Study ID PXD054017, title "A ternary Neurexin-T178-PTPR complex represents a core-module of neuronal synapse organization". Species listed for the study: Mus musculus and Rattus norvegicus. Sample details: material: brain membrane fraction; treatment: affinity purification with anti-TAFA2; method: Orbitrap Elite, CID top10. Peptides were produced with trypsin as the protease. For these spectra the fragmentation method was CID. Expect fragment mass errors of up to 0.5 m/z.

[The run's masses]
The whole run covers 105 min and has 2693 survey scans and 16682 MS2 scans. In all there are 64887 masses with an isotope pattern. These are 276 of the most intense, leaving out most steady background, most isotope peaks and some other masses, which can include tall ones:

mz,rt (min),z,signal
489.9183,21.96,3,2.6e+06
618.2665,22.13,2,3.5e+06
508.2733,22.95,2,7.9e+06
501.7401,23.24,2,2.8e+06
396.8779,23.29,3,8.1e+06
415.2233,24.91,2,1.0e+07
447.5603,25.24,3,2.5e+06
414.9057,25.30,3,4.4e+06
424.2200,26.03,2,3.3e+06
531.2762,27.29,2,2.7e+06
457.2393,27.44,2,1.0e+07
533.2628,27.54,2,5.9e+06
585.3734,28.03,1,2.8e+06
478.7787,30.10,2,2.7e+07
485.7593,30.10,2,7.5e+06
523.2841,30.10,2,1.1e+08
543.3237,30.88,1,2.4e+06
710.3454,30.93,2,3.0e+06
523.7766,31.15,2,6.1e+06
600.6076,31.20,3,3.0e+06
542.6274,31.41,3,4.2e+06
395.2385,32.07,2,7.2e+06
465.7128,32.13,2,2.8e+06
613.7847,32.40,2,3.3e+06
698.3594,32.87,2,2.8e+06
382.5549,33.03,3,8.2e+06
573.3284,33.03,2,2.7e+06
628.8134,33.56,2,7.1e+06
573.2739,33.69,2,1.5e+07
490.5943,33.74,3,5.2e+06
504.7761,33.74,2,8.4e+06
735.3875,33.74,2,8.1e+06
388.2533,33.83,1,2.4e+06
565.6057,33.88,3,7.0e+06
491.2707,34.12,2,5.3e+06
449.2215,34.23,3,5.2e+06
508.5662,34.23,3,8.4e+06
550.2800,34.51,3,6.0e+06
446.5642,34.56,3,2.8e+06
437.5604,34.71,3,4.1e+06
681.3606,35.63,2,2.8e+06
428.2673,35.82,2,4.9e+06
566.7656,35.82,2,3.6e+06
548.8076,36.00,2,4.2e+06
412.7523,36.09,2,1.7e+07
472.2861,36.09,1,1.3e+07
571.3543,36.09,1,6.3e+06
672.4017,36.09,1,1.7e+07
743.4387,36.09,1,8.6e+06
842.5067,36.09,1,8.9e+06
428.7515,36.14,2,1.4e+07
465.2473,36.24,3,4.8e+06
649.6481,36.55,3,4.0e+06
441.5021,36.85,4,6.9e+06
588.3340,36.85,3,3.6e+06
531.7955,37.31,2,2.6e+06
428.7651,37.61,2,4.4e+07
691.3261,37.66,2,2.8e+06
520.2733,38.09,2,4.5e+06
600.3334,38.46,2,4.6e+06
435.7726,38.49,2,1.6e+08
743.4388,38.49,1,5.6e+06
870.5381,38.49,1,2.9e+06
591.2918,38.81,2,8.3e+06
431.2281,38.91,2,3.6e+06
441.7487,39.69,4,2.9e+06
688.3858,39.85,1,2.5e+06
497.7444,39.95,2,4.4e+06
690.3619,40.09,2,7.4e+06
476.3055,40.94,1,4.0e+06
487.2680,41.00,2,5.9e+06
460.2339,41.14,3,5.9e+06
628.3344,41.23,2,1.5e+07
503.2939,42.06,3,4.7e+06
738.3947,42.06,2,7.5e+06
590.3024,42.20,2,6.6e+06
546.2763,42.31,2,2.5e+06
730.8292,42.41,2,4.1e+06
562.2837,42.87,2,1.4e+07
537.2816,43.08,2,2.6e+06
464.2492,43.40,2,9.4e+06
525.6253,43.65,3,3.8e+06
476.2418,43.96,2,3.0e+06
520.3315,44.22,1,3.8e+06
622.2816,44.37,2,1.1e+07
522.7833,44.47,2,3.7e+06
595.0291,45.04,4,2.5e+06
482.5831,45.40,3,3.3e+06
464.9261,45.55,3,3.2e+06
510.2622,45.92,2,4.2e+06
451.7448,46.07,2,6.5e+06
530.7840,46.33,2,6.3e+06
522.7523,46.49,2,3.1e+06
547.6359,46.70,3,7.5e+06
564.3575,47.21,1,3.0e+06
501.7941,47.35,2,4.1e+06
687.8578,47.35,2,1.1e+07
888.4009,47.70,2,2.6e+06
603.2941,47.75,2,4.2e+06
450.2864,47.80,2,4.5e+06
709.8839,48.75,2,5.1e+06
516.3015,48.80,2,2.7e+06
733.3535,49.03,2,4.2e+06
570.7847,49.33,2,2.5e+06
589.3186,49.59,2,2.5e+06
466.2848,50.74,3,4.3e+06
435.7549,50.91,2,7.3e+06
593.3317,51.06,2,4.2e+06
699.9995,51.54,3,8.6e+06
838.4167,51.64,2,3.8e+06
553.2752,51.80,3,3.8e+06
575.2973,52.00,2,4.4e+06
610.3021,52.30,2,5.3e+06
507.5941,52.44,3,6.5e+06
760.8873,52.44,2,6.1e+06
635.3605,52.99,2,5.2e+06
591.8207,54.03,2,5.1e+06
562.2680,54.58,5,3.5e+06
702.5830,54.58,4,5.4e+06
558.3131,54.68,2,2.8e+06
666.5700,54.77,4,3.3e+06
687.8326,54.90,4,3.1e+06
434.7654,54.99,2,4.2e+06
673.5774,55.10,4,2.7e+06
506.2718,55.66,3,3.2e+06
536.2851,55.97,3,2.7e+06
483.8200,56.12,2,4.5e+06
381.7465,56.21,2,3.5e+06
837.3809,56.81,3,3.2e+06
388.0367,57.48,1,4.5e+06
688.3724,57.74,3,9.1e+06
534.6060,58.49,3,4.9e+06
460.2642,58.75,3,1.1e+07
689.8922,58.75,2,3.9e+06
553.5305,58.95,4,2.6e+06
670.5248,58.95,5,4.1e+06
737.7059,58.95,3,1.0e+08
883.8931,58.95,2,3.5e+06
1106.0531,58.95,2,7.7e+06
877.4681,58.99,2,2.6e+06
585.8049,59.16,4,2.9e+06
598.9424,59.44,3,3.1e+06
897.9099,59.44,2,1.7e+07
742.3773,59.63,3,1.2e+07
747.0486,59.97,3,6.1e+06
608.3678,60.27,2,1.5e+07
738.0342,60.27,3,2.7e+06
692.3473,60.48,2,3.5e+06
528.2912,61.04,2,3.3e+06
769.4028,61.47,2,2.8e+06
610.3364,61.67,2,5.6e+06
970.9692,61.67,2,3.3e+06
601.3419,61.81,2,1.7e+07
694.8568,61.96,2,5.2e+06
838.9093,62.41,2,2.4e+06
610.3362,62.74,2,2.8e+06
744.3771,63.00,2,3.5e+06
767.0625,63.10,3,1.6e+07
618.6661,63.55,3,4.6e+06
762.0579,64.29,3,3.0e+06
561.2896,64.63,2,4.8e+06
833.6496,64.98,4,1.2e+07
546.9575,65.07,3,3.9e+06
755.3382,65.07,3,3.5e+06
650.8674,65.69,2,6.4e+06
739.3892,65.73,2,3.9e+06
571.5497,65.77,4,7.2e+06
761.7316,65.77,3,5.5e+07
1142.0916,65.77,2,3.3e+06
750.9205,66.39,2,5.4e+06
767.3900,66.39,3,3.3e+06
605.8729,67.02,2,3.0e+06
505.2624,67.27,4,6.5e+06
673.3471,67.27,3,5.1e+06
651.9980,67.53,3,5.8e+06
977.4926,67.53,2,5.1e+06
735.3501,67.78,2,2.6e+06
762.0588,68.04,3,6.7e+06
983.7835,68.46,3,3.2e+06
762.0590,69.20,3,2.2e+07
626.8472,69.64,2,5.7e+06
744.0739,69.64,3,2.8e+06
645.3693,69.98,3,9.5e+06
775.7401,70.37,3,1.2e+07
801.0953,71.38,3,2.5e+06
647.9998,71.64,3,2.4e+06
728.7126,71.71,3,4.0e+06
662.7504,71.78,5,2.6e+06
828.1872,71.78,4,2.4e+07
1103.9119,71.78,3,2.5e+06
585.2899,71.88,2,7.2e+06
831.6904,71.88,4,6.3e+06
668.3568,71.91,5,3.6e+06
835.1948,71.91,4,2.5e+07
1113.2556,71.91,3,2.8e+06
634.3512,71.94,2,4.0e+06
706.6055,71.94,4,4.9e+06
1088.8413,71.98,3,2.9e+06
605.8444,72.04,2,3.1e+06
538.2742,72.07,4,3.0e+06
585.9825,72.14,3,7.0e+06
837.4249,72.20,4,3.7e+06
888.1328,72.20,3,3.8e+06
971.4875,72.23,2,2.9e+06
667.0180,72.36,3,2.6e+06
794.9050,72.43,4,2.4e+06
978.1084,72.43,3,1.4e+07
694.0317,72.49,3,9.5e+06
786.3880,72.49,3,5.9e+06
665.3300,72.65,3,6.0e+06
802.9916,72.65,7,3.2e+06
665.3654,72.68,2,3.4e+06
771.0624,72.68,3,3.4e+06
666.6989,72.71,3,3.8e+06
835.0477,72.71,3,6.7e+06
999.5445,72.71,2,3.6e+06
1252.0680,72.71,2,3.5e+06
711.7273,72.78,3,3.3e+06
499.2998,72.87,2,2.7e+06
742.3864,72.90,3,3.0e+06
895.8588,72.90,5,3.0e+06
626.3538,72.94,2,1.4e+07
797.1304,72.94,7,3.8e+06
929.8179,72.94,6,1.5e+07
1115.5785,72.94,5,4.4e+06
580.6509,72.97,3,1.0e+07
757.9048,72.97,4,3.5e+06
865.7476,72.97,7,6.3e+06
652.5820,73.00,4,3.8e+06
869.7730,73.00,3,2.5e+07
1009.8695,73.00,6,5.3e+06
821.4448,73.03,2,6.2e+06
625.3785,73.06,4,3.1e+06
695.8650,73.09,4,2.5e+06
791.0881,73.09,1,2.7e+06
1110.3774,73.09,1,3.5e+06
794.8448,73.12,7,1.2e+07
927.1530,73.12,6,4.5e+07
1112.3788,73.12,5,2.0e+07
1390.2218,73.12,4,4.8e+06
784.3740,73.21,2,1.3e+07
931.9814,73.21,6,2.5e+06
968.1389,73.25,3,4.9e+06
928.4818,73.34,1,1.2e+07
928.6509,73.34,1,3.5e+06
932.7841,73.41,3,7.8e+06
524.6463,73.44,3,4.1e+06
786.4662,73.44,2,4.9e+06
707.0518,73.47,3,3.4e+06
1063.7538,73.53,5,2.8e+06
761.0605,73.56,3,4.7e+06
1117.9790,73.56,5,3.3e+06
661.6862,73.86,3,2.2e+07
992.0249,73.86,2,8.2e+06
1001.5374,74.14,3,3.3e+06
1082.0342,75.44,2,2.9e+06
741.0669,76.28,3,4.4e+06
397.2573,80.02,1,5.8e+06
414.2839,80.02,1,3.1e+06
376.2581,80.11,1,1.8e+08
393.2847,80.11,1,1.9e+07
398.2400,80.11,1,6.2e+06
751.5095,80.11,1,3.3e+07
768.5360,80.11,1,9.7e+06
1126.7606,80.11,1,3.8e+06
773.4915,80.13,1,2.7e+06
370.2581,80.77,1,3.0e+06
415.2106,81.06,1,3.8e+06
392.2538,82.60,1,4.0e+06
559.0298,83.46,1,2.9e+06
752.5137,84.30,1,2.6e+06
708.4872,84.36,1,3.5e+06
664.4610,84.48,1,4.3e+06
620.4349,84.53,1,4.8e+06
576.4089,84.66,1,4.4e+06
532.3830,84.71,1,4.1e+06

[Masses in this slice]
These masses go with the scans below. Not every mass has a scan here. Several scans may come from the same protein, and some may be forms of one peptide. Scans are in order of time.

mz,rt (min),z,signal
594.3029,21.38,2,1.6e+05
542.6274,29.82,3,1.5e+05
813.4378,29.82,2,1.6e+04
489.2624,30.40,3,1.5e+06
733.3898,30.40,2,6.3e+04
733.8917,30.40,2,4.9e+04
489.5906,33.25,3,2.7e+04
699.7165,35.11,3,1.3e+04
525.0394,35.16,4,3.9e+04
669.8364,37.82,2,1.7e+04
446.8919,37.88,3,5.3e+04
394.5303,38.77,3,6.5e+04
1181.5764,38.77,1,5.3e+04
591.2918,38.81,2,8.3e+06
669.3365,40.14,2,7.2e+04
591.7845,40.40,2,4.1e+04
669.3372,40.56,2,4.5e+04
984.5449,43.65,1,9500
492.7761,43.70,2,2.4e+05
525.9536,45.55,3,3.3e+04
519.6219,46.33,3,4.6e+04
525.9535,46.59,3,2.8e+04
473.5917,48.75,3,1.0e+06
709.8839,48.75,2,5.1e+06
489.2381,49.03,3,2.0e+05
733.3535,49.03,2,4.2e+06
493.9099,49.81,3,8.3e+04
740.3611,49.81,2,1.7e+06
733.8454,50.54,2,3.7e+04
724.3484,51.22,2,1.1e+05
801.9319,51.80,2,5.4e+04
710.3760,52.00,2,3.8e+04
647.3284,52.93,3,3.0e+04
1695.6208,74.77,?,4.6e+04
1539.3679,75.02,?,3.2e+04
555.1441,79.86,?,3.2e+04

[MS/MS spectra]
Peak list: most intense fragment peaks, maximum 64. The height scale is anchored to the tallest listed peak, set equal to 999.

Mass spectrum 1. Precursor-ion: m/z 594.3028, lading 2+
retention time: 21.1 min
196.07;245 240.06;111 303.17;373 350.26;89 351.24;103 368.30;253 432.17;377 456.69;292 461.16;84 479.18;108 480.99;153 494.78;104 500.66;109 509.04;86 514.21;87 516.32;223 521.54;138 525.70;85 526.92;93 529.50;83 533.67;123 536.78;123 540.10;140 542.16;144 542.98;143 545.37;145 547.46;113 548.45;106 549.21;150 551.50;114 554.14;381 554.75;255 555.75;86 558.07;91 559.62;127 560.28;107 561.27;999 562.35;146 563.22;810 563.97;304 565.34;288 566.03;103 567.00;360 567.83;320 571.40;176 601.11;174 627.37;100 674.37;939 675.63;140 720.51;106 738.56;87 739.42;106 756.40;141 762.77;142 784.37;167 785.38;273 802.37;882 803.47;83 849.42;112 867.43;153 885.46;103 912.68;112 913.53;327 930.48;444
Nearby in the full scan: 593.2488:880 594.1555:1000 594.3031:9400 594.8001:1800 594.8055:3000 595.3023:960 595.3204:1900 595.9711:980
Plausible peptides:
1. [Formyl]-TKQQIEEQR | 75%
2. TK[Formyl]QQIEEQR | 10%
3. T[Formyl]KQQIEEQR | 5%
Positional isomers that this scan does not fully resolve.
From: Flotillin-1 (Flot1, O08917)
Interpreted peaks for the leading candidate:
240.06 → b2-H2O
303.17 → y2
432.17 → y3
514.21 → b4
561.27 → y4
562.35 → y4 M+1
627.37 → b5
674.37 → y5
756.40 → b6
784.37 → y6-H2O
785.38 → y6-NH3
802.37 → y6
803.47 → y6 M+1
867.43 → b7-H2O
885.46 → b7
930.48 → y7

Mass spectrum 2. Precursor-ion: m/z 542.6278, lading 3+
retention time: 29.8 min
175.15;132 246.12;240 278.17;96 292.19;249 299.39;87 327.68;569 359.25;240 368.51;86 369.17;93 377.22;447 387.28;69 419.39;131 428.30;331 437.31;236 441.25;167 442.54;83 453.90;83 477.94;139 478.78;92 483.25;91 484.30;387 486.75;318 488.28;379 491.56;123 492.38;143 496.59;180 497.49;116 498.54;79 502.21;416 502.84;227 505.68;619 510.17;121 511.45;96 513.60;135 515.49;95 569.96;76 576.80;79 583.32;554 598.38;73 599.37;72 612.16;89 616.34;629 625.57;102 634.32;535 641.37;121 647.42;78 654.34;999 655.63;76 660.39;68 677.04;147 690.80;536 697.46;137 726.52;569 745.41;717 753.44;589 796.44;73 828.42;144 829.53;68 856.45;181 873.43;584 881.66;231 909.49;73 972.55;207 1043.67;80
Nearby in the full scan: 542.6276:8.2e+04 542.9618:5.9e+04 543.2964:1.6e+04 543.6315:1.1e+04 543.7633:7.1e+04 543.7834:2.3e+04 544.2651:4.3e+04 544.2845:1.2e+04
Plausible peptides:
1. RAQQVAVQEQEIAR | 99%
From: Flotillin-1 (Flot1, O08917)
Interpreted peaks:
175.15 → y1
246.12 → y2
292.19 → b5++
327.68 → b6++
359.25 → y3
377.22 → b7++
437.31 → y7++
441.25 → b8++
477.94 → y8-H2O++
484.30 → b4
486.75 → y8++
488.28 → y4
505.68 → b9++
569.96 → b10++
583.32 → b5
598.38 → y5-H2O
616.34 → y5
634.32 → b11++
654.34 → b6
690.80 → b12++
726.52 → b13++
745.41 → y6
753.44 → b7
856.45 → y7-NH3
873.43 → y7
972.55 → y8
1043.67 → y9

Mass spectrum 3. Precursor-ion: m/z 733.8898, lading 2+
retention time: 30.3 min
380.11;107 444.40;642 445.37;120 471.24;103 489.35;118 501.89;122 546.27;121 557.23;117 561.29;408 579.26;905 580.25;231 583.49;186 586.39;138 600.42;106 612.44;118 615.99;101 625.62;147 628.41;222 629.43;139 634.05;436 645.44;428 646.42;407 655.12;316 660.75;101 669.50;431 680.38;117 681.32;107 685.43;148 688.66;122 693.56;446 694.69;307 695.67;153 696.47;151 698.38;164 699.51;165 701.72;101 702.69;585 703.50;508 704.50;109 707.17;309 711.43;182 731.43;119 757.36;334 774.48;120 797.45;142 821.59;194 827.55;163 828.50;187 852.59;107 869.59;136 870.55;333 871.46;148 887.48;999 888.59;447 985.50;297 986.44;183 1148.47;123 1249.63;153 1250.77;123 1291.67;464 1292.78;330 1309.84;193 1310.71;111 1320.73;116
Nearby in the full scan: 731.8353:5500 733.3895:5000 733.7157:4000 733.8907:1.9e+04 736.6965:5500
Plausible peptides:
1. KATYDIEVNTRR picked at isotope +1 | 99%
From: Flotillin-1 (Flot1, O08917)
Interpreted peaks:
444.40 → y7++
501.89 → y8++
546.27 → y4
561.29 → b5-H2O
579.26 → b5
580.25 → b5 M+1
583.49 → y9++
634.05 → y10++
645.44 → y5
669.50 → y11++
774.48 → y6
887.48 → y7
888.59 → y7 M+1
985.50 → y8-NH3
986.44 → y8-NH3 M+1
1249.63 → y10-NH3
1250.77 → y10-NH3 M+1
1291.67 → b11
1292.78 → b11 M+1

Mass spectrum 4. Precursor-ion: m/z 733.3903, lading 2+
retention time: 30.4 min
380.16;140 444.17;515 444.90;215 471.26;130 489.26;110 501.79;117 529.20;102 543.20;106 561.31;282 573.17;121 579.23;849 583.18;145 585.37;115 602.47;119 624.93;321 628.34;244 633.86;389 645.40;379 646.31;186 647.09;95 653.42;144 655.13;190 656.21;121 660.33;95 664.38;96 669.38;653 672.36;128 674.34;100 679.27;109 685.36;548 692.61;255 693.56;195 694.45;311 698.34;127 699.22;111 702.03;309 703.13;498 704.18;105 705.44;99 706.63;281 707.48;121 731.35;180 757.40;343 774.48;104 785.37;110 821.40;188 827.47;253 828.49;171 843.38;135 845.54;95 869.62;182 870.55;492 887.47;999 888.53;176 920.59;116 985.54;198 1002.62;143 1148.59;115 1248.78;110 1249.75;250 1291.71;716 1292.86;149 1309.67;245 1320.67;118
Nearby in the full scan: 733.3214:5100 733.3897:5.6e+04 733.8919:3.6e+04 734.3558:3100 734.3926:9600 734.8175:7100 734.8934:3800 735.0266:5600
Plausible peptides:
1. KATYDIEVNTRR | 99%
From: Flotillin-1 (Flot1, O08917)
Interpreted peaks:
444.17 → y7++
501.79 → y8++
561.31 → b5-H2O
579.23 → b5
628.34 → y5-NH3
633.86 → y10++
645.40 → y5
646.31 → y5 M+1
669.38 → y11++
674.34 → b6-H2O
774.48 → y6
821.40 → b7
887.47 → y7
888.53 → y7 M+1
920.59 → b8
985.54 → y8-NH3
1002.62 → y8
1148.59 → y9-NH3
1291.71 → b11
1292.86 → b11 M+1
1320.67 → y11-NH3

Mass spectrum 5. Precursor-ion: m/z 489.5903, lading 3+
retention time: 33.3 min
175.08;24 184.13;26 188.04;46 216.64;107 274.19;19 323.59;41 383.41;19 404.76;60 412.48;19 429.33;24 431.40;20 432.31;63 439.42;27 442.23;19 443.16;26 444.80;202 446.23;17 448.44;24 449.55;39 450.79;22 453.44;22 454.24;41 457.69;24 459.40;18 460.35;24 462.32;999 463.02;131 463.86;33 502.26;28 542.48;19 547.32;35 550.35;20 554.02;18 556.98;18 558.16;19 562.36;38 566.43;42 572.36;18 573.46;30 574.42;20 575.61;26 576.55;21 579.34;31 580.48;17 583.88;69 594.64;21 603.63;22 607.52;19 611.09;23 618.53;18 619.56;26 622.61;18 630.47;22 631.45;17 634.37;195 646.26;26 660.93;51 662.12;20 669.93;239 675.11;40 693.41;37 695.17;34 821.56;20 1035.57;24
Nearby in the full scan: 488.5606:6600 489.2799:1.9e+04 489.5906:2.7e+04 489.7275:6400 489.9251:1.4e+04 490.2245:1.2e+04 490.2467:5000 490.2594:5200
Compared with scan 4, this peptide measures about 0.98 Da heavier. Shared peaks include scan 4's b5, b7 and y8++.
Plausible peptides:
1. KATYDIEVN[Deamidated]TRR | 99%
From: Flotillin-1 (Flot1, O08917)
Interpreted peaks:
175.08 → y1
216.64 → y3++
432.31 → y3
444.80 → y7++
502.26 → y8++
547.32 → y4
562.36 → b5-NH3
579.34 → b5
583.88 → y9++
634.37 → y10++
646.26 → y5
669.93 → y11++
821.56 → b7
1035.57 → b9

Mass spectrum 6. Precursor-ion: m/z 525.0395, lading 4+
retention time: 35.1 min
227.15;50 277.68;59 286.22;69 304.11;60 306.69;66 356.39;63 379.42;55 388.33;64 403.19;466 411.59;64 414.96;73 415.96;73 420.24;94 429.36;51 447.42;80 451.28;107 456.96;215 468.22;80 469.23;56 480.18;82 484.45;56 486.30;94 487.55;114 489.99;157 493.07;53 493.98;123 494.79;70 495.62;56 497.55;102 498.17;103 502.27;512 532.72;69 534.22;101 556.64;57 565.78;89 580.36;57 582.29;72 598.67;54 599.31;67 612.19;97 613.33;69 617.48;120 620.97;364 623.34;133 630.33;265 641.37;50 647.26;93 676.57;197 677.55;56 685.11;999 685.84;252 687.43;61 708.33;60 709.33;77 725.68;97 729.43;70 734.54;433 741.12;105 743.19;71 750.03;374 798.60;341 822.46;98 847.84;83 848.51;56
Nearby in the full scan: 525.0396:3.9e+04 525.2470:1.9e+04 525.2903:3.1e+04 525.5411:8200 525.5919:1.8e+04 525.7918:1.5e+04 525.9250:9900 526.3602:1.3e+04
Plausible peptides:
1. TKQQIEEQRVQVQVVER | 99%
From: Flotillin-1 (Flot1, O08917)
Interpreted peaks:
286.22 → y2-H2O
304.11 → y2
403.19 → y3
468.22 → b4-H2O
486.30 → b4
502.27 → y4
565.78 → b14+++
582.29 → b5-NH3
599.31 → b5
620.97 → y10++ or b10++
630.33 → y5
685.11 → b11++
685.84 → y11++
729.43 → y6
734.54 → b12++
750.03 → y12++
798.60 → b13++
847.84 → b14++

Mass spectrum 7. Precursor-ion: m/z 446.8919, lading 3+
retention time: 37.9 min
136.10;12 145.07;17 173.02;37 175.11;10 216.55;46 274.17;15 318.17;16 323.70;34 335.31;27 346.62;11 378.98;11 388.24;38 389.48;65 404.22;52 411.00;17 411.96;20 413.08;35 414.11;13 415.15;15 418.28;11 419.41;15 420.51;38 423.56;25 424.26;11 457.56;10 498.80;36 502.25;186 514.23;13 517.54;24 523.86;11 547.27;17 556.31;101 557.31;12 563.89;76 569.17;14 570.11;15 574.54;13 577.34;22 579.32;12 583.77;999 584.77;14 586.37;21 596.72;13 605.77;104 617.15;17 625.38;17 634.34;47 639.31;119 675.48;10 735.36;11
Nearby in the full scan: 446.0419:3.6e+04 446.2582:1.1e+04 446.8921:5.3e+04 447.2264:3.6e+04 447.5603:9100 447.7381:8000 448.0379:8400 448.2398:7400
Against scan 5, this peptide measures about 128.10 Da lighter. Recurring here: that scan's y8++, y9++ and y10++.
Plausible peptides:
1. ATYDIEVN[Deamidated]TRR | 99%
From: Flotillin-1 (Flot1, O08917)
Interpreted peaks:
173.02 → b2
323.70 → y5++
335.31 → y8+++
502.25 → y8++
583.77 → y9++
634.34 → y10++

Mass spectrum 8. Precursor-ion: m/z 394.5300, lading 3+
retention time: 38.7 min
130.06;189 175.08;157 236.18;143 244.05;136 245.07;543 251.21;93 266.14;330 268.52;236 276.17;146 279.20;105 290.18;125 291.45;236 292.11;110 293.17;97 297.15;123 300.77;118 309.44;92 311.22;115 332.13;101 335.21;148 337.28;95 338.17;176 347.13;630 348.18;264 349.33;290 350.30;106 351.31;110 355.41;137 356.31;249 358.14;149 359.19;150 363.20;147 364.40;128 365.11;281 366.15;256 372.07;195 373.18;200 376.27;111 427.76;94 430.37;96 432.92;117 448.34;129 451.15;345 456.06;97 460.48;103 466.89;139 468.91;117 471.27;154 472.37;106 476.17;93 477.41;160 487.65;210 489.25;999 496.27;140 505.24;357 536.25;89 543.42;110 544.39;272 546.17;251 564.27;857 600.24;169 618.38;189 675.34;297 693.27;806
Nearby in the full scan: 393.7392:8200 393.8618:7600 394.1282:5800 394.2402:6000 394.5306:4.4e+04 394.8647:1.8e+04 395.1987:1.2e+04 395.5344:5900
Plausible peptides:
1. ATYDIEVNTR | 99%
From: Flotillin-1 (Flot1, O08917)
Interpreted peaks:
175.08 → y1
245.07 → y4++
276.17 → y2
347.13 → b6++
373.18 → y3-NH3
451.15 → b4
471.27 → y4-H2O
489.25 → y4
505.24 → y8++
564.27 → b5
618.38 → y5
693.27 → b6

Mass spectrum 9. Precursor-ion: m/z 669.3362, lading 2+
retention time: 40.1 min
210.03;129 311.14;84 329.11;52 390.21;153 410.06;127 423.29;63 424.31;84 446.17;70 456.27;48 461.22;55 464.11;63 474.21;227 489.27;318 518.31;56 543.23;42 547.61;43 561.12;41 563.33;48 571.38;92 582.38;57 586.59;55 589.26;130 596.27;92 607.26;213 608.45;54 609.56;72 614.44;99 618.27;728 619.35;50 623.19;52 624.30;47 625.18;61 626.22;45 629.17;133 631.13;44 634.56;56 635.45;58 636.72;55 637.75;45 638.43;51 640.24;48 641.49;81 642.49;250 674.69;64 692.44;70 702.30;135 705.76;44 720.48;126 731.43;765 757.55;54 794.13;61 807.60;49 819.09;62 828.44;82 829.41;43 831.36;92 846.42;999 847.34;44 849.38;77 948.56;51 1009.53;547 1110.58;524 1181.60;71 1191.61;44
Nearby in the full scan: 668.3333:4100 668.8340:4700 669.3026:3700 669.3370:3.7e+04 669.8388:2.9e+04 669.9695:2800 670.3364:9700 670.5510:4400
Plausible peptides:
1. K[Formyl]ATYDIEVNTR | 50%
2. [Formyl]-KATYDIEVNTR | 40%
Positional isomers that this scan does not fully resolve.
From: Flotillin-1 (Flot1, O08917)
Interpreted peaks for the leading candidate:
210.03 → b2-H2O
311.14 → b3-H2O
329.11 → b3
390.21 → y3
474.21 → b4-H2O
489.27 → y4
589.26 → b5-H2O
607.26 → b5
608.45 → b5 M+1
618.27 → y5
619.35 → y5 M+1
692.44 → a6
702.30 → b6-H2O
720.48 → b6
731.43 → y6
828.44 → y7-H2O
831.36 → b7-H2O
846.42 → y7
847.34 → y7 M+1
849.38 → b7
948.56 → b8
1009.53 → y8
1110.58 → y9
1181.60 → y10

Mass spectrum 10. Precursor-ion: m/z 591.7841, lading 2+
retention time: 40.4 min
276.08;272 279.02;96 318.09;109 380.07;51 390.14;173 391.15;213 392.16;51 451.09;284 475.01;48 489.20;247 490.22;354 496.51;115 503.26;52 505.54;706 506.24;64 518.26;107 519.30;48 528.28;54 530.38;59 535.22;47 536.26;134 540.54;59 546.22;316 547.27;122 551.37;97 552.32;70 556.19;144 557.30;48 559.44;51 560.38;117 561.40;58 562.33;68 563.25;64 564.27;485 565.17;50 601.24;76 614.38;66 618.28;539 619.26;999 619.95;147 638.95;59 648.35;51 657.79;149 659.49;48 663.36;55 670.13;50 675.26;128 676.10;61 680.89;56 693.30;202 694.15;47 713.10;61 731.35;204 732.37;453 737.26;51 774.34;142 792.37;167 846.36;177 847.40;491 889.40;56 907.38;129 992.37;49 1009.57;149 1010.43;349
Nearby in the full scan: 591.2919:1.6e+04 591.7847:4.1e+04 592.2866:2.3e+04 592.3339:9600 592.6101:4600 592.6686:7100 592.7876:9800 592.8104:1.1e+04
Relative to scan 8, this peptide measures about 0.99 Da heavier. Shared peaks include that scan's b4, b5, b6, y2 and y8++.
Plausible peptides:
1. ATYDIEVN[Deamidated]TR | 99%
From: Flotillin-1 (Flot1, O08917)
Interpreted peaks:
276.08 → y2
318.09 → b3-H2O
391.15 → y3
392.16 → y3 M+1
451.09 → b4
490.22 → y4
505.54 → y8++
536.26 → a5
546.22 → b5-H2O
547.27 → b5-H2O M+1
556.19 → y9++
564.27 → b5
565.17 → b5 M+1
601.24 → y5-H2O
619.26 → y5
675.26 → b6-H2O
676.10 → b6-H2O M+1
693.30 → b6
694.15 → b6 M+1
732.37 → y6
774.34 → b7-H2O
792.37 → b7
847.40 → y7
889.40 → b8-H2O
907.38 → b8
992.37 → y8-H2O
1010.43 → y8

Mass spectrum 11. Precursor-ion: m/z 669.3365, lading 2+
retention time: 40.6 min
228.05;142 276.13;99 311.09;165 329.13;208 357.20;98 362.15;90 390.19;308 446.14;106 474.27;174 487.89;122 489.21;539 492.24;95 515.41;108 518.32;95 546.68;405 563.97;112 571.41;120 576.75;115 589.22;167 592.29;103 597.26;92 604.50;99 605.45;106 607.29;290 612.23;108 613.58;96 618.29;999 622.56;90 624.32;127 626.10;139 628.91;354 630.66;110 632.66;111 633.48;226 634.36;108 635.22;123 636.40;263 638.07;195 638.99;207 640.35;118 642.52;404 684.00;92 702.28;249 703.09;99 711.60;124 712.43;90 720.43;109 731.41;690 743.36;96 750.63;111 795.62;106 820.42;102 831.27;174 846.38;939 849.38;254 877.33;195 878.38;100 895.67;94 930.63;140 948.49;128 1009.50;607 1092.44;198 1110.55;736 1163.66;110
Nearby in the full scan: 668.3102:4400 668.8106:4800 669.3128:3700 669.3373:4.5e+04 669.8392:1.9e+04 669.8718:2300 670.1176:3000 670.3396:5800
Compared with scan 8, the neutral mass is about 156.09 Da heavier. Recurring here: scan 8's y2, y4 and y5. Moved by the same mass: that scan's b4 to 607.29 (b5 here), b5 to 720.43 (b6 here), b6 to 849.38 (b7 here).
Plausible peptides:
1. K[Formyl]ATYDIEVNTR | 85%
2. anything else | 15%
From: Flotillin-1 (Flot1, O08917)
Interpreted peaks:
228.05 → b2
276.13 → y2
311.09 → b3-H2O
329.13 → b3
390.19 → y3
474.27 → b4-H2O
489.21 → y4
492.24 → b4
589.22 → b5-H2O
607.29 → b5
618.29 → y5
702.28 → b6-H2O
703.09 → b6-H2O M+1
720.43 → b6
731.41 → y6
846.38 → y7
849.38 → b7
948.49 → b8
1009.50 → y8
1110.55 → y9

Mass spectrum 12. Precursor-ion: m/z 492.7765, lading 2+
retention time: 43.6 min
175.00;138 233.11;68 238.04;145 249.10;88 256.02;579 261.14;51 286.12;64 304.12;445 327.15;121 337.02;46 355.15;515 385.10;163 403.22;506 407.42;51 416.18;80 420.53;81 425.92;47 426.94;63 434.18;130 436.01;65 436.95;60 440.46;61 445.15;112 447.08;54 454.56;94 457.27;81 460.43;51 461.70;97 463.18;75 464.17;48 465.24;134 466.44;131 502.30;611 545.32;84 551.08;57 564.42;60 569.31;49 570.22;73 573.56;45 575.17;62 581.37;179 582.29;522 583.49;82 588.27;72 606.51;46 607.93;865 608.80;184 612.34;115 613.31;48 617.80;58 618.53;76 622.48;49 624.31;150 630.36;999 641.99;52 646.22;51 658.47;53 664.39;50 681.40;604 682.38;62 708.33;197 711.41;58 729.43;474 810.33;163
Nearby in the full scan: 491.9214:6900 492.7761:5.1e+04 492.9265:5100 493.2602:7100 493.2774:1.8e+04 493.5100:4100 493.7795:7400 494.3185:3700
Against scan 6, this peptide measures about 1112.59 Da lighter. Shared peaks include scan 6's y2, y3, y4, y5 and y6.
Plausible peptides:
1. [Formyl]-VQVQVVER | 85%
2. anything else | 15%
From: Flotillin-1 (Flot1, O08917)
Interpreted peaks:
175.00 → y1
238.04 → b2-H2O
256.02 → b2
286.12 → y2-H2O
304.12 → y2
327.15 → a3
355.15 → b3
385.10 → y3-H2O
403.22 → y3
465.24 → b4-H2O
502.30 → y4
582.29 → b5
612.34 → y5-H2O
630.36 → y5
664.39 → b6-NH3
681.40 → b6
682.38 → b6 M+1
711.41 → y6-H2O
729.43 → y6
810.33 → b7

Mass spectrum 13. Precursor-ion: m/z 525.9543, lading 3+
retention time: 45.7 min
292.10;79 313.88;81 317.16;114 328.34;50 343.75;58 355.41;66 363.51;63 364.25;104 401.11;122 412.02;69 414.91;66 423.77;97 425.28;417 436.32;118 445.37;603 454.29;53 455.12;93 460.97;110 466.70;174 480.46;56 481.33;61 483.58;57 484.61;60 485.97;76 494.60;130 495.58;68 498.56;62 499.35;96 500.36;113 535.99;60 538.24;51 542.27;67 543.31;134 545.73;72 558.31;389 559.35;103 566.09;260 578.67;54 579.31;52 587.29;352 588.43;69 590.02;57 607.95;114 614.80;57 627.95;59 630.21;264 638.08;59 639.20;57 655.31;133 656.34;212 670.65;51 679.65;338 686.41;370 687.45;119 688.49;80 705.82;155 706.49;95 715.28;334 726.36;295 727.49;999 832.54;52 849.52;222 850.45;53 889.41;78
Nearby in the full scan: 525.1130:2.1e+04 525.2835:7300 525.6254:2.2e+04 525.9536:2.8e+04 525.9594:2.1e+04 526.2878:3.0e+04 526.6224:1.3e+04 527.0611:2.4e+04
Plausible peptides:
1. RAQ[Deamidated]ADLAYQLQVAK | 90%
From: Flotillin-1 (Flot1, O08917)
Interpreted peaks:
317.16 → y3
364.25 → b7++
425.28 → y7++
445.37 → y4
460.97 → y8++
543.31 → b5
558.31 → y5
559.35 → y5 M+1
630.21 → b11++
656.34 → b6
679.65 → b12++
686.41 → y6
687.45 → y6 M+1
706.49 → b13-H2O++
715.28 → b13++
727.49 → b7
849.52 → y7
850.45 → y7 M+1

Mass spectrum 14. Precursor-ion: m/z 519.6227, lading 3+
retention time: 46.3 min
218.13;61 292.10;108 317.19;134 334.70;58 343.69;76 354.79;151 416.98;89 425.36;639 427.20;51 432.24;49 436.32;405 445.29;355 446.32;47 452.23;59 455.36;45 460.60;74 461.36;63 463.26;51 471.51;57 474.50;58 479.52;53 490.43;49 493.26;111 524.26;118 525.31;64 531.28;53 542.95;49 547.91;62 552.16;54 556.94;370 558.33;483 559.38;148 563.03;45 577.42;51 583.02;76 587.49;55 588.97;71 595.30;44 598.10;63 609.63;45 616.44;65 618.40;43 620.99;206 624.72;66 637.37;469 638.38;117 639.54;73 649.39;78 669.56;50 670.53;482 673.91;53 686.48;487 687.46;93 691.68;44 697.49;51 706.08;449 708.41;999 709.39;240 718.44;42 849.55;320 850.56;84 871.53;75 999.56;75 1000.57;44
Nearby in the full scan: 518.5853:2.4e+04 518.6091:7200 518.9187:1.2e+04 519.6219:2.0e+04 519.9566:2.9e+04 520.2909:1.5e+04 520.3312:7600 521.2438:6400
Plausible peptides: none found

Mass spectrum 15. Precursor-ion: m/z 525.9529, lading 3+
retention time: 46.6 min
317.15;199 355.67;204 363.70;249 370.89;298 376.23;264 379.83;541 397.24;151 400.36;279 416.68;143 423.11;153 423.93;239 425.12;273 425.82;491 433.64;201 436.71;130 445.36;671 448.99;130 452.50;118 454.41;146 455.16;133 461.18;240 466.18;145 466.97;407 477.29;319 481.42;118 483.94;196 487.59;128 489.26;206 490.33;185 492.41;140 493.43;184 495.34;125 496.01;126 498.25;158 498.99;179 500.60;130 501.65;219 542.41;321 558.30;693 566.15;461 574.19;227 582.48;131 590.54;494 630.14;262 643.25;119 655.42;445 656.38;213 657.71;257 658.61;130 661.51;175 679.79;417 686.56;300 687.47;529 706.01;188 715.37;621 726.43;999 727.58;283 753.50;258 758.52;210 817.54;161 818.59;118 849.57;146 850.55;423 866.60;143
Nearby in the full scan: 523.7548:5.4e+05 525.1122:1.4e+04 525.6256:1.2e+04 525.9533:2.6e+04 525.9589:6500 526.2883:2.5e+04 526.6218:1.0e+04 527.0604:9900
Same precursor as scan 13. A modification may sit on another residue here, which would move the fragments between the two sites. Recurring here: scan 13's b12++, b13++, y4 and y5.
Plausible peptides:
1. RAQADLAYQ[Deamidated]LQVAK | 98%
From: Flotillin-1 (Flot1, O08917)
Interpreted peaks:
363.70 → b7++
425.82 → y7++
445.36 → y4
542.41 → b5
558.30 → y5
655.42 → b6
656.38 → b6 M+1
679.79 → b12++
687.47 → y6
715.37 → b13++
726.43 → b7
727.58 → b7 M+1
850.55 → y7

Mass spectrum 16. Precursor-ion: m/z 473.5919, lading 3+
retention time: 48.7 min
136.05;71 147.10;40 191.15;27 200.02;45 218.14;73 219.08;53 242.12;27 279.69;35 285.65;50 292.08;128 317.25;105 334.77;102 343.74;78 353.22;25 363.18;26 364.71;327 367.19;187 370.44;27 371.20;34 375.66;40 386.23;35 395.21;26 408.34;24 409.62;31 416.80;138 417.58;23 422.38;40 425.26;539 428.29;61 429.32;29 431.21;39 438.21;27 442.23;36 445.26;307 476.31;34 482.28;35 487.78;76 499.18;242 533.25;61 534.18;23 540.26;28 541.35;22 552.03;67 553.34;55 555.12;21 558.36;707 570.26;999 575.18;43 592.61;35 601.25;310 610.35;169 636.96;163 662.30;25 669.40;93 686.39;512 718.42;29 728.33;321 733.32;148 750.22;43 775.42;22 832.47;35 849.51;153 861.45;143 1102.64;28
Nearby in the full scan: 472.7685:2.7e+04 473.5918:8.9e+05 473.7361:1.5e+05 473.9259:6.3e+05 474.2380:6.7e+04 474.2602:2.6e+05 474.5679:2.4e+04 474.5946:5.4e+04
Against scan 15, this peptide measures about 157.08 Da lighter. Recurring here: scan 15's y4 and y5. Moved by the same mass, divided by the ion's charge: scan 15's b7++ to 285.65 (b6++ here), b12++ to 601.25 (b11++ here), b13++ to 636.96 (b12++ here).
Plausible peptides:
1. AQADLAYQLQVAK | 99%
From: Flotillin-1 (Flot1, O08917)
Interpreted peaks:
136.05 → imm Y
147.10 → y1
200.02 → b2
218.14 → y2
279.69 → y5++
285.65 → b6++
317.25 → y3
334.77 → y6-H2O++
343.74 → y6++
367.19 → b7++
386.23 → b4
425.26 → y7++
428.29 → y4-NH3
431.21 → b8++
445.26 → y4
482.28 → b5-NH3
487.78 → b9++
499.18 → b5
558.36 → y5
570.26 → b6
601.25 → b11++
610.35 → y11++
636.96 → b12++
669.40 → y6-NH3
686.39 → y6
733.32 → b7
832.47 → y7-NH3
849.51 → y7
861.45 → b8
1102.64 → b10

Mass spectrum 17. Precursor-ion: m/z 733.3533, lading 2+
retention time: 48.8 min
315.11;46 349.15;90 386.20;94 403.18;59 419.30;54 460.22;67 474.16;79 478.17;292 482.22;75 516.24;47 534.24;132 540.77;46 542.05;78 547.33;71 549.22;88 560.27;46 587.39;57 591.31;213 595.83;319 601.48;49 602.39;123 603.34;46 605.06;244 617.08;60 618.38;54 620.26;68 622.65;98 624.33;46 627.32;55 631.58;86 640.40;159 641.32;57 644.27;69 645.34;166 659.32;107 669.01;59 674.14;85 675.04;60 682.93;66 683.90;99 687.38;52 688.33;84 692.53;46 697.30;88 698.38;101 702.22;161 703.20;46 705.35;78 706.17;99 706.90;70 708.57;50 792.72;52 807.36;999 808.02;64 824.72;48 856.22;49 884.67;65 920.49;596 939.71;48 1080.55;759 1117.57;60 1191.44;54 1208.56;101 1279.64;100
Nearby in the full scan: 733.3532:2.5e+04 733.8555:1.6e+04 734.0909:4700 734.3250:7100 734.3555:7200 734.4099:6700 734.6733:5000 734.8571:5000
Plausible peptides:
1. VSAQC[Carbamidomethyl]LSEIEMAK | 99%
From: Flotillin-1 (Flot1, O08917)
Interpreted peaks:
349.15 → y3
386.20 → b4
460.22 → y4-H2O
478.17 → y4
540.77 → y9++
591.31 → y5
595.83 → y10-H2O++
605.06 → y10++
640.40 → y11++
659.32 → b6
683.90 → y12++
807.36 → y7
920.49 → y8
1080.55 → y9
1117.57 → b10
1191.44 → y10-NH3
1208.56 → y10
1279.64 → y11

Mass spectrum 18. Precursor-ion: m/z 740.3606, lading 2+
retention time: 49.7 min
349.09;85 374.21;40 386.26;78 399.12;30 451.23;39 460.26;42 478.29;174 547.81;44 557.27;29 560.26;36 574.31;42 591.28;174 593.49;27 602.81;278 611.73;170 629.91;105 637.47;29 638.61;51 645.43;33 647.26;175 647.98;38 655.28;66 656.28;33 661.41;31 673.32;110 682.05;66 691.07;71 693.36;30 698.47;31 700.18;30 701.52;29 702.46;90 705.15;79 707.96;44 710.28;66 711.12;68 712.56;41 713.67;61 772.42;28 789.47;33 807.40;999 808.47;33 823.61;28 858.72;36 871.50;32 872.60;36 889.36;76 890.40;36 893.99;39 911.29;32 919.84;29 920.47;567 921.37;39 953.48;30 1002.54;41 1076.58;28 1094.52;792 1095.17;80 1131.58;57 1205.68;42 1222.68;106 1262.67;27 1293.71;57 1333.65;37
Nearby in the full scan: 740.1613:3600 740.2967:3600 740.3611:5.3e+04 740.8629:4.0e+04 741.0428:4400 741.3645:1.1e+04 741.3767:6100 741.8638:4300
Relative to scan 17, this peptide measures about 14.01 Da heavier. Shared peaks include that scan's b4, y3, y4, y5, y7 and y8. Moved by the same mass, divided by the ion's charge: that scan's b6 to 673.32, b10 to 1131.58, y9 to 1094.52, y9++ to 547.81, y10 to 1222.68.
Plausible peptides:
1. VSAQC[Propionamide]LSEIEMAK | 90%
From: Flotillin-1 (Flot1, O08917)
Interpreted peaks:
349.09 → y3
386.26 → b4
460.26 → y4-H2O
478.29 → y4
547.81 → y9++
560.26 → b5
574.31 → y5-NH3
591.28 → y5
602.81 → y10-H2O++
611.73 → y10++
647.26 → y11++
655.28 → b6-H2O
673.32 → b6
789.47 → y7-H2O
807.40 → y7
808.47 → y7 M+1
871.50 → b8-H2O
889.36 → b8
890.40 → b8 M+1
920.47 → y8
921.37 → y8 M+1
1002.54 → b9
1076.58 → y9-H2O
1094.52 → y9
1131.58 → b10
1222.68 → y10
1262.67 → b11
1293.71 → y11
1333.65 → b12

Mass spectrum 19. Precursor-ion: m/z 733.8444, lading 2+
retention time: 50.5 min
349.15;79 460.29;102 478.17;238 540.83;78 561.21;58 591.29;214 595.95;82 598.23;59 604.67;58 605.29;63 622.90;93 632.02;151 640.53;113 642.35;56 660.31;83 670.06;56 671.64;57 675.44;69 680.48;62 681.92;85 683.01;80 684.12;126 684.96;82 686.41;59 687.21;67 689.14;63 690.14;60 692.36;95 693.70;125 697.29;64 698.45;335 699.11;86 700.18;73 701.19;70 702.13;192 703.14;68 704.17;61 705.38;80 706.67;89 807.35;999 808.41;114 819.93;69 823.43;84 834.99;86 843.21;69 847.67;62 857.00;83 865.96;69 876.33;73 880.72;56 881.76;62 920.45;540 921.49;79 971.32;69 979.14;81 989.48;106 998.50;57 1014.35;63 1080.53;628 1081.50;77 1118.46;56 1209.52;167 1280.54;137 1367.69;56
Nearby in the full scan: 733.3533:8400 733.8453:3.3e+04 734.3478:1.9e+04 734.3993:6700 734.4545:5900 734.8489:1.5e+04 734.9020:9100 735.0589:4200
Against scan 17, the neutral mass is about 0.98 Da heavier. Recurring here: scan 17's y3, y4, y5, y7, y8, y9, y9++ and y10++.
Plausible peptides:
1. VSAQ[Deamidated]C[Carbamidomethyl]LSEIEMAK | 99%
From: Flotillin-1 (Flot1, O08917)
Interpreted peaks:
349.15 → y3
460.29 → y4-H2O
478.17 → y4
540.83 → y9++
591.29 → y5
605.29 → y10++
642.35 → b6-H2O
660.31 → b6
807.35 → y7
808.41 → y7 M+1
876.33 → b8
920.45 → y8
921.49 → y8 M+1
989.48 → b9
1080.53 → y9
1081.50 → y9 M+1
1118.46 → b10
1209.52 → y10
1280.54 → y11
1367.69 → y12

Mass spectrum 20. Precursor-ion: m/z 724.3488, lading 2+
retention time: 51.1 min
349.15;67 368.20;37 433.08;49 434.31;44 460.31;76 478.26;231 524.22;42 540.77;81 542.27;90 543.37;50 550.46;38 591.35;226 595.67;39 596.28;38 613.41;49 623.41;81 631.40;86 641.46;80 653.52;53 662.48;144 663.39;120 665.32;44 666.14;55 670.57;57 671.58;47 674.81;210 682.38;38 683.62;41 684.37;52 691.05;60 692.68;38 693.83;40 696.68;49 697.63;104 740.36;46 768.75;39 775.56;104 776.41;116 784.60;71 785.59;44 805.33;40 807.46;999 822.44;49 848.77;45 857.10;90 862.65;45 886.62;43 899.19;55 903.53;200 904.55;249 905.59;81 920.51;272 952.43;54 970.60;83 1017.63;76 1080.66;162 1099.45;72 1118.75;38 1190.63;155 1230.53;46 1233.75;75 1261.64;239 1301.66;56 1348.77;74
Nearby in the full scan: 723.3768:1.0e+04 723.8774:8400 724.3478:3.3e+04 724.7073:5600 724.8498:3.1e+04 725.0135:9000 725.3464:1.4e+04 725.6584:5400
Plausible peptides: unassigned

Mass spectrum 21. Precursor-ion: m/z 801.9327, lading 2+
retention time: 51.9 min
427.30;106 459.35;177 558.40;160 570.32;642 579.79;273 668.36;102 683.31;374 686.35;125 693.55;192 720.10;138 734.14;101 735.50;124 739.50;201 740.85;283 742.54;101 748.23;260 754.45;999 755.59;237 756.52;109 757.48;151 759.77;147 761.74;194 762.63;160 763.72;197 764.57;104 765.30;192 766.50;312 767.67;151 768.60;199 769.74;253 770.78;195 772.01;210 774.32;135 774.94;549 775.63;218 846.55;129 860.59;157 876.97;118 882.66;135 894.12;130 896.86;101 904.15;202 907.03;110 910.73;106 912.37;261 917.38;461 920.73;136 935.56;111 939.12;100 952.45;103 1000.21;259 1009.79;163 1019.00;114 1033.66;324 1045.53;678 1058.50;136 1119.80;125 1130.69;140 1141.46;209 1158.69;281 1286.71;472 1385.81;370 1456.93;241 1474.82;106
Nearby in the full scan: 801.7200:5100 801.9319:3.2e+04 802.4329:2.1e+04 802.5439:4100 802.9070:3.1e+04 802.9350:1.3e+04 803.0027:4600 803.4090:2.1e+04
Against scan 13, the neutral mass is about 27.01 Da heavier. The peaks in common include scan 13's y5 and y6. Shifted by that mass: scan 13's b5 to 570.32, b6 to 683.31, b7 to 754.45.
Plausible peptides:
1. [Formyl]-RAQADLAYQLQVAK | 60%
2. anything else | 40%
From: Flotillin-1 (Flot1, O08917), if the peptide is right
Interpreted peaks:
427.30 → a4 or y4-H2O
558.40 → y5
570.32 → b5
668.36 → y6-H2O
683.31 → b6
686.35 → y6
754.45 → b7
755.59 → b7 M+1
917.38 → b8
1033.66 → y9
1045.53 → b9
1130.69 → y10-H2O or a10
1158.69 → b10
1286.71 → b11
1385.81 → b12
1456.93 → b13

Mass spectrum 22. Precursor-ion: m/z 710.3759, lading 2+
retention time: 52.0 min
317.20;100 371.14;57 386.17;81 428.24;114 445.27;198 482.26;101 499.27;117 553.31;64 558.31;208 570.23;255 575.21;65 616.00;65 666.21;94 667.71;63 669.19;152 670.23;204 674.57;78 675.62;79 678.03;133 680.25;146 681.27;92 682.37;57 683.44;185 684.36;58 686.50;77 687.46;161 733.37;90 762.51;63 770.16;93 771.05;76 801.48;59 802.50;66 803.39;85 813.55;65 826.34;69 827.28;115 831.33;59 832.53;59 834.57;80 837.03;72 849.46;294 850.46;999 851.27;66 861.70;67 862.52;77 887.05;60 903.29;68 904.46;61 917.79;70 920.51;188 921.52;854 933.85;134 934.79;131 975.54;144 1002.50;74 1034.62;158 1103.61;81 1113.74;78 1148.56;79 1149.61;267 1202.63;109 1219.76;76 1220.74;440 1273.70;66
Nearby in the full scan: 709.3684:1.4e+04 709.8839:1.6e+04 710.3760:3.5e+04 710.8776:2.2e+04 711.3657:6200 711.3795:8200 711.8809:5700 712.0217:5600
Compared with scan 16, the neutral mass is about 0.98 Da heavier. The peaks in common include scan 16's b4, b5, b6, b7, y3, y4 and y5.
Plausible peptides:
1. AQADLAYQ[Deamidated]LQVAK | 99%
From: Flotillin-1 (Flot1, O08917)
Interpreted peaks:
317.20 → y3
386.17 → b4
428.24 → y4-NH3
445.27 → y4
482.26 → b5-NH3
499.27 → b5
553.31 → b6-NH3
558.31 → y5
570.23 → b6
687.46 → y6
733.37 → b7
832.53 → y7-H2O
850.46 → y7
851.27 → y7 M+1
862.52 → b8
921.52 → y8
975.54 → b9
1034.62 → y9
1103.61 → b10
1149.61 → y10
1202.63 → b11
1220.74 → y11
1273.70 → b12

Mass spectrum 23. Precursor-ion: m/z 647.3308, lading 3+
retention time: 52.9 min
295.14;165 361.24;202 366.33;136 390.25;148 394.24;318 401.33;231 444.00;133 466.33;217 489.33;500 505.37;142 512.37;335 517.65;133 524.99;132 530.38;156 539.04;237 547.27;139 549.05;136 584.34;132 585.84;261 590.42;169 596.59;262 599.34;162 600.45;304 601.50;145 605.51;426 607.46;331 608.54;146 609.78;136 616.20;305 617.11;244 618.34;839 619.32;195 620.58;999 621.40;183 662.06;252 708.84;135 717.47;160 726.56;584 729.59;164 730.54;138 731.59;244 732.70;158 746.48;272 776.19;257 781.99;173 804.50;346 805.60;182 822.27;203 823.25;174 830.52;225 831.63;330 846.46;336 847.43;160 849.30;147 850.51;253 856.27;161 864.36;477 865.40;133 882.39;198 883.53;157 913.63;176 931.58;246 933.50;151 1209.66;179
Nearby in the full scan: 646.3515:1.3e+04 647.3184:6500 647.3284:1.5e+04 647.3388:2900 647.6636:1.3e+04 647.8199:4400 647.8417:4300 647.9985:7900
Against scan 8, the neutral mass is about 758.40 Da heavier. Recurring here: that scan's y4, y5 and y8++. Shifted by that mass, divided by the ion's charge: scan 8's b4 to 1209.66 (b10 here), b6++ to 726.56 (b12++ here).
Plausible peptides:
1. DYE[Dehydrated]LKKATYDIEVNTR | 55%
2. DYELKKAT[Dehydrated]YDIEVNTR | 20%
3. D[Dehydrated]YELKKATYDIEVNTR | 10%
4. anything else | 15%
Positional isomers that this scan does not fully resolve.
From: Flotillin-1 (Flot1, O08917)
Interpreted peaks for the leading candidate:
366.33 → y6++
390.25 → y3
466.33 → b8++
489.33 → y4
505.37 → y8++
605.51 → b10++
618.34 → y5
619.32 → y5 M+1
662.06 → b11++
717.47 → b12-H2O++
726.56 → b12++
731.59 → y6
776.19 → y13++ or b13++
830.52 → b7
831.63 → y14++
846.46 → y7
847.43 → y7 M+1
931.58 → b8
1209.66 → b10

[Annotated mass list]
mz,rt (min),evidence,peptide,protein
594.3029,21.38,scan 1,[Formyl]-TKQQIEEQR (site uncertain),Flot1
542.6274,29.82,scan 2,RAQQVAVQEQEIAR,Flot1
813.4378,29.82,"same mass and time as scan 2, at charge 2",RAQQVAVQEQEIAR,Flot1
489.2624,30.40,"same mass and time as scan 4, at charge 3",KATYDIEVNTRR,Flot1
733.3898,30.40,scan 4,KATYDIEVNTRR,Flot1
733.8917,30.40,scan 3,KATYDIEVNTRR picked at isotope +1,Flot1
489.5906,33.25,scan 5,KATYDIEVN[Deamidated]TRR,Flot1
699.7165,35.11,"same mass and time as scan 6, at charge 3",TKQQIEEQRVQVQVVER,Flot1
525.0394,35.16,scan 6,TKQQIEEQRVQVQVVER,Flot1
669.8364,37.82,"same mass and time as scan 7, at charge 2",ATYDIEVN[Deamidated]TRR,Flot1
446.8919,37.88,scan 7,ATYDIEVN[Deamidated]TRR,Flot1
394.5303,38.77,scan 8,ATYDIEVNTR,Flot1
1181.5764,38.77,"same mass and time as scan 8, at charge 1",ATYDIEVNTR,Flot1
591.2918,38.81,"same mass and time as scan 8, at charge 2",ATYDIEVNTR,Flot1
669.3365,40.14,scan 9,K[Formyl]ATYDIEVNTR (site uncertain),Flot1
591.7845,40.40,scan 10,ATYDIEVN[Deamidated]TR,Flot1
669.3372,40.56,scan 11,K[Formyl]ATYDIEVNTR,Flot1
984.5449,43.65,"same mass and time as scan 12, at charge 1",[Formyl]-VQVQVVER,Flot1
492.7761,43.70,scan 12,[Formyl]-VQVQVVER,Flot1
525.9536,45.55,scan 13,RAQ[Deamidated]ADLAYQLQVAK,Flot1
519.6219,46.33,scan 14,unassigned,-
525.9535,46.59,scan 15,RAQADLAYQ[Deamidated]LQVAK,Flot1
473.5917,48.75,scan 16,AQADLAYQLQVAK,Flot1
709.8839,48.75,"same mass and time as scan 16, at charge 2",AQADLAYQLQVAK,Flot1
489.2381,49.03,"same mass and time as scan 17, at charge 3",VSAQC[Carbamidomethyl]LSEIEMAK,Flot1
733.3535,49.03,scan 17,VSAQC[Carbamidomethyl]LSEIEMAK,Flot1
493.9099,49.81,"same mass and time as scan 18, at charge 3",VSAQC[Propionamide]LSEIEMAK,Flot1
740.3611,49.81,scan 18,VSAQC[Propionamide]LSEIEMAK,Flot1
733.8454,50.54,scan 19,VSAQ[Deamidated]C[Carbamidomethyl]LSEIEMAK,Flot1
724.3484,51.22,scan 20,unassigned,-
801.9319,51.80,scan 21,[Formyl]-RAQADLAYQLQVAK (uncertain),"Flot1, if the peptide is right"
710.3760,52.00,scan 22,AQADLAYQ[Deamidated]LQVAK,Flot1
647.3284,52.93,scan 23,DYE[Dehydrated]LKKATYDIEVNTR (site uncertain),Flot1
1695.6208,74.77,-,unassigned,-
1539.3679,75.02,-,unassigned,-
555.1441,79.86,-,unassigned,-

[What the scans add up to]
- Scans 1, 2, 3, 4, 5, 6, 7, 8, 9, 10, 11, 12, 13, 15, 16, 17, 18, 19, 22 and 23: 12 peptides of Flotillin-1 (Flot1, O08917). These scans cover residues 199-211 and 215-274 of its 428 residues. Scan 21 may belong here too.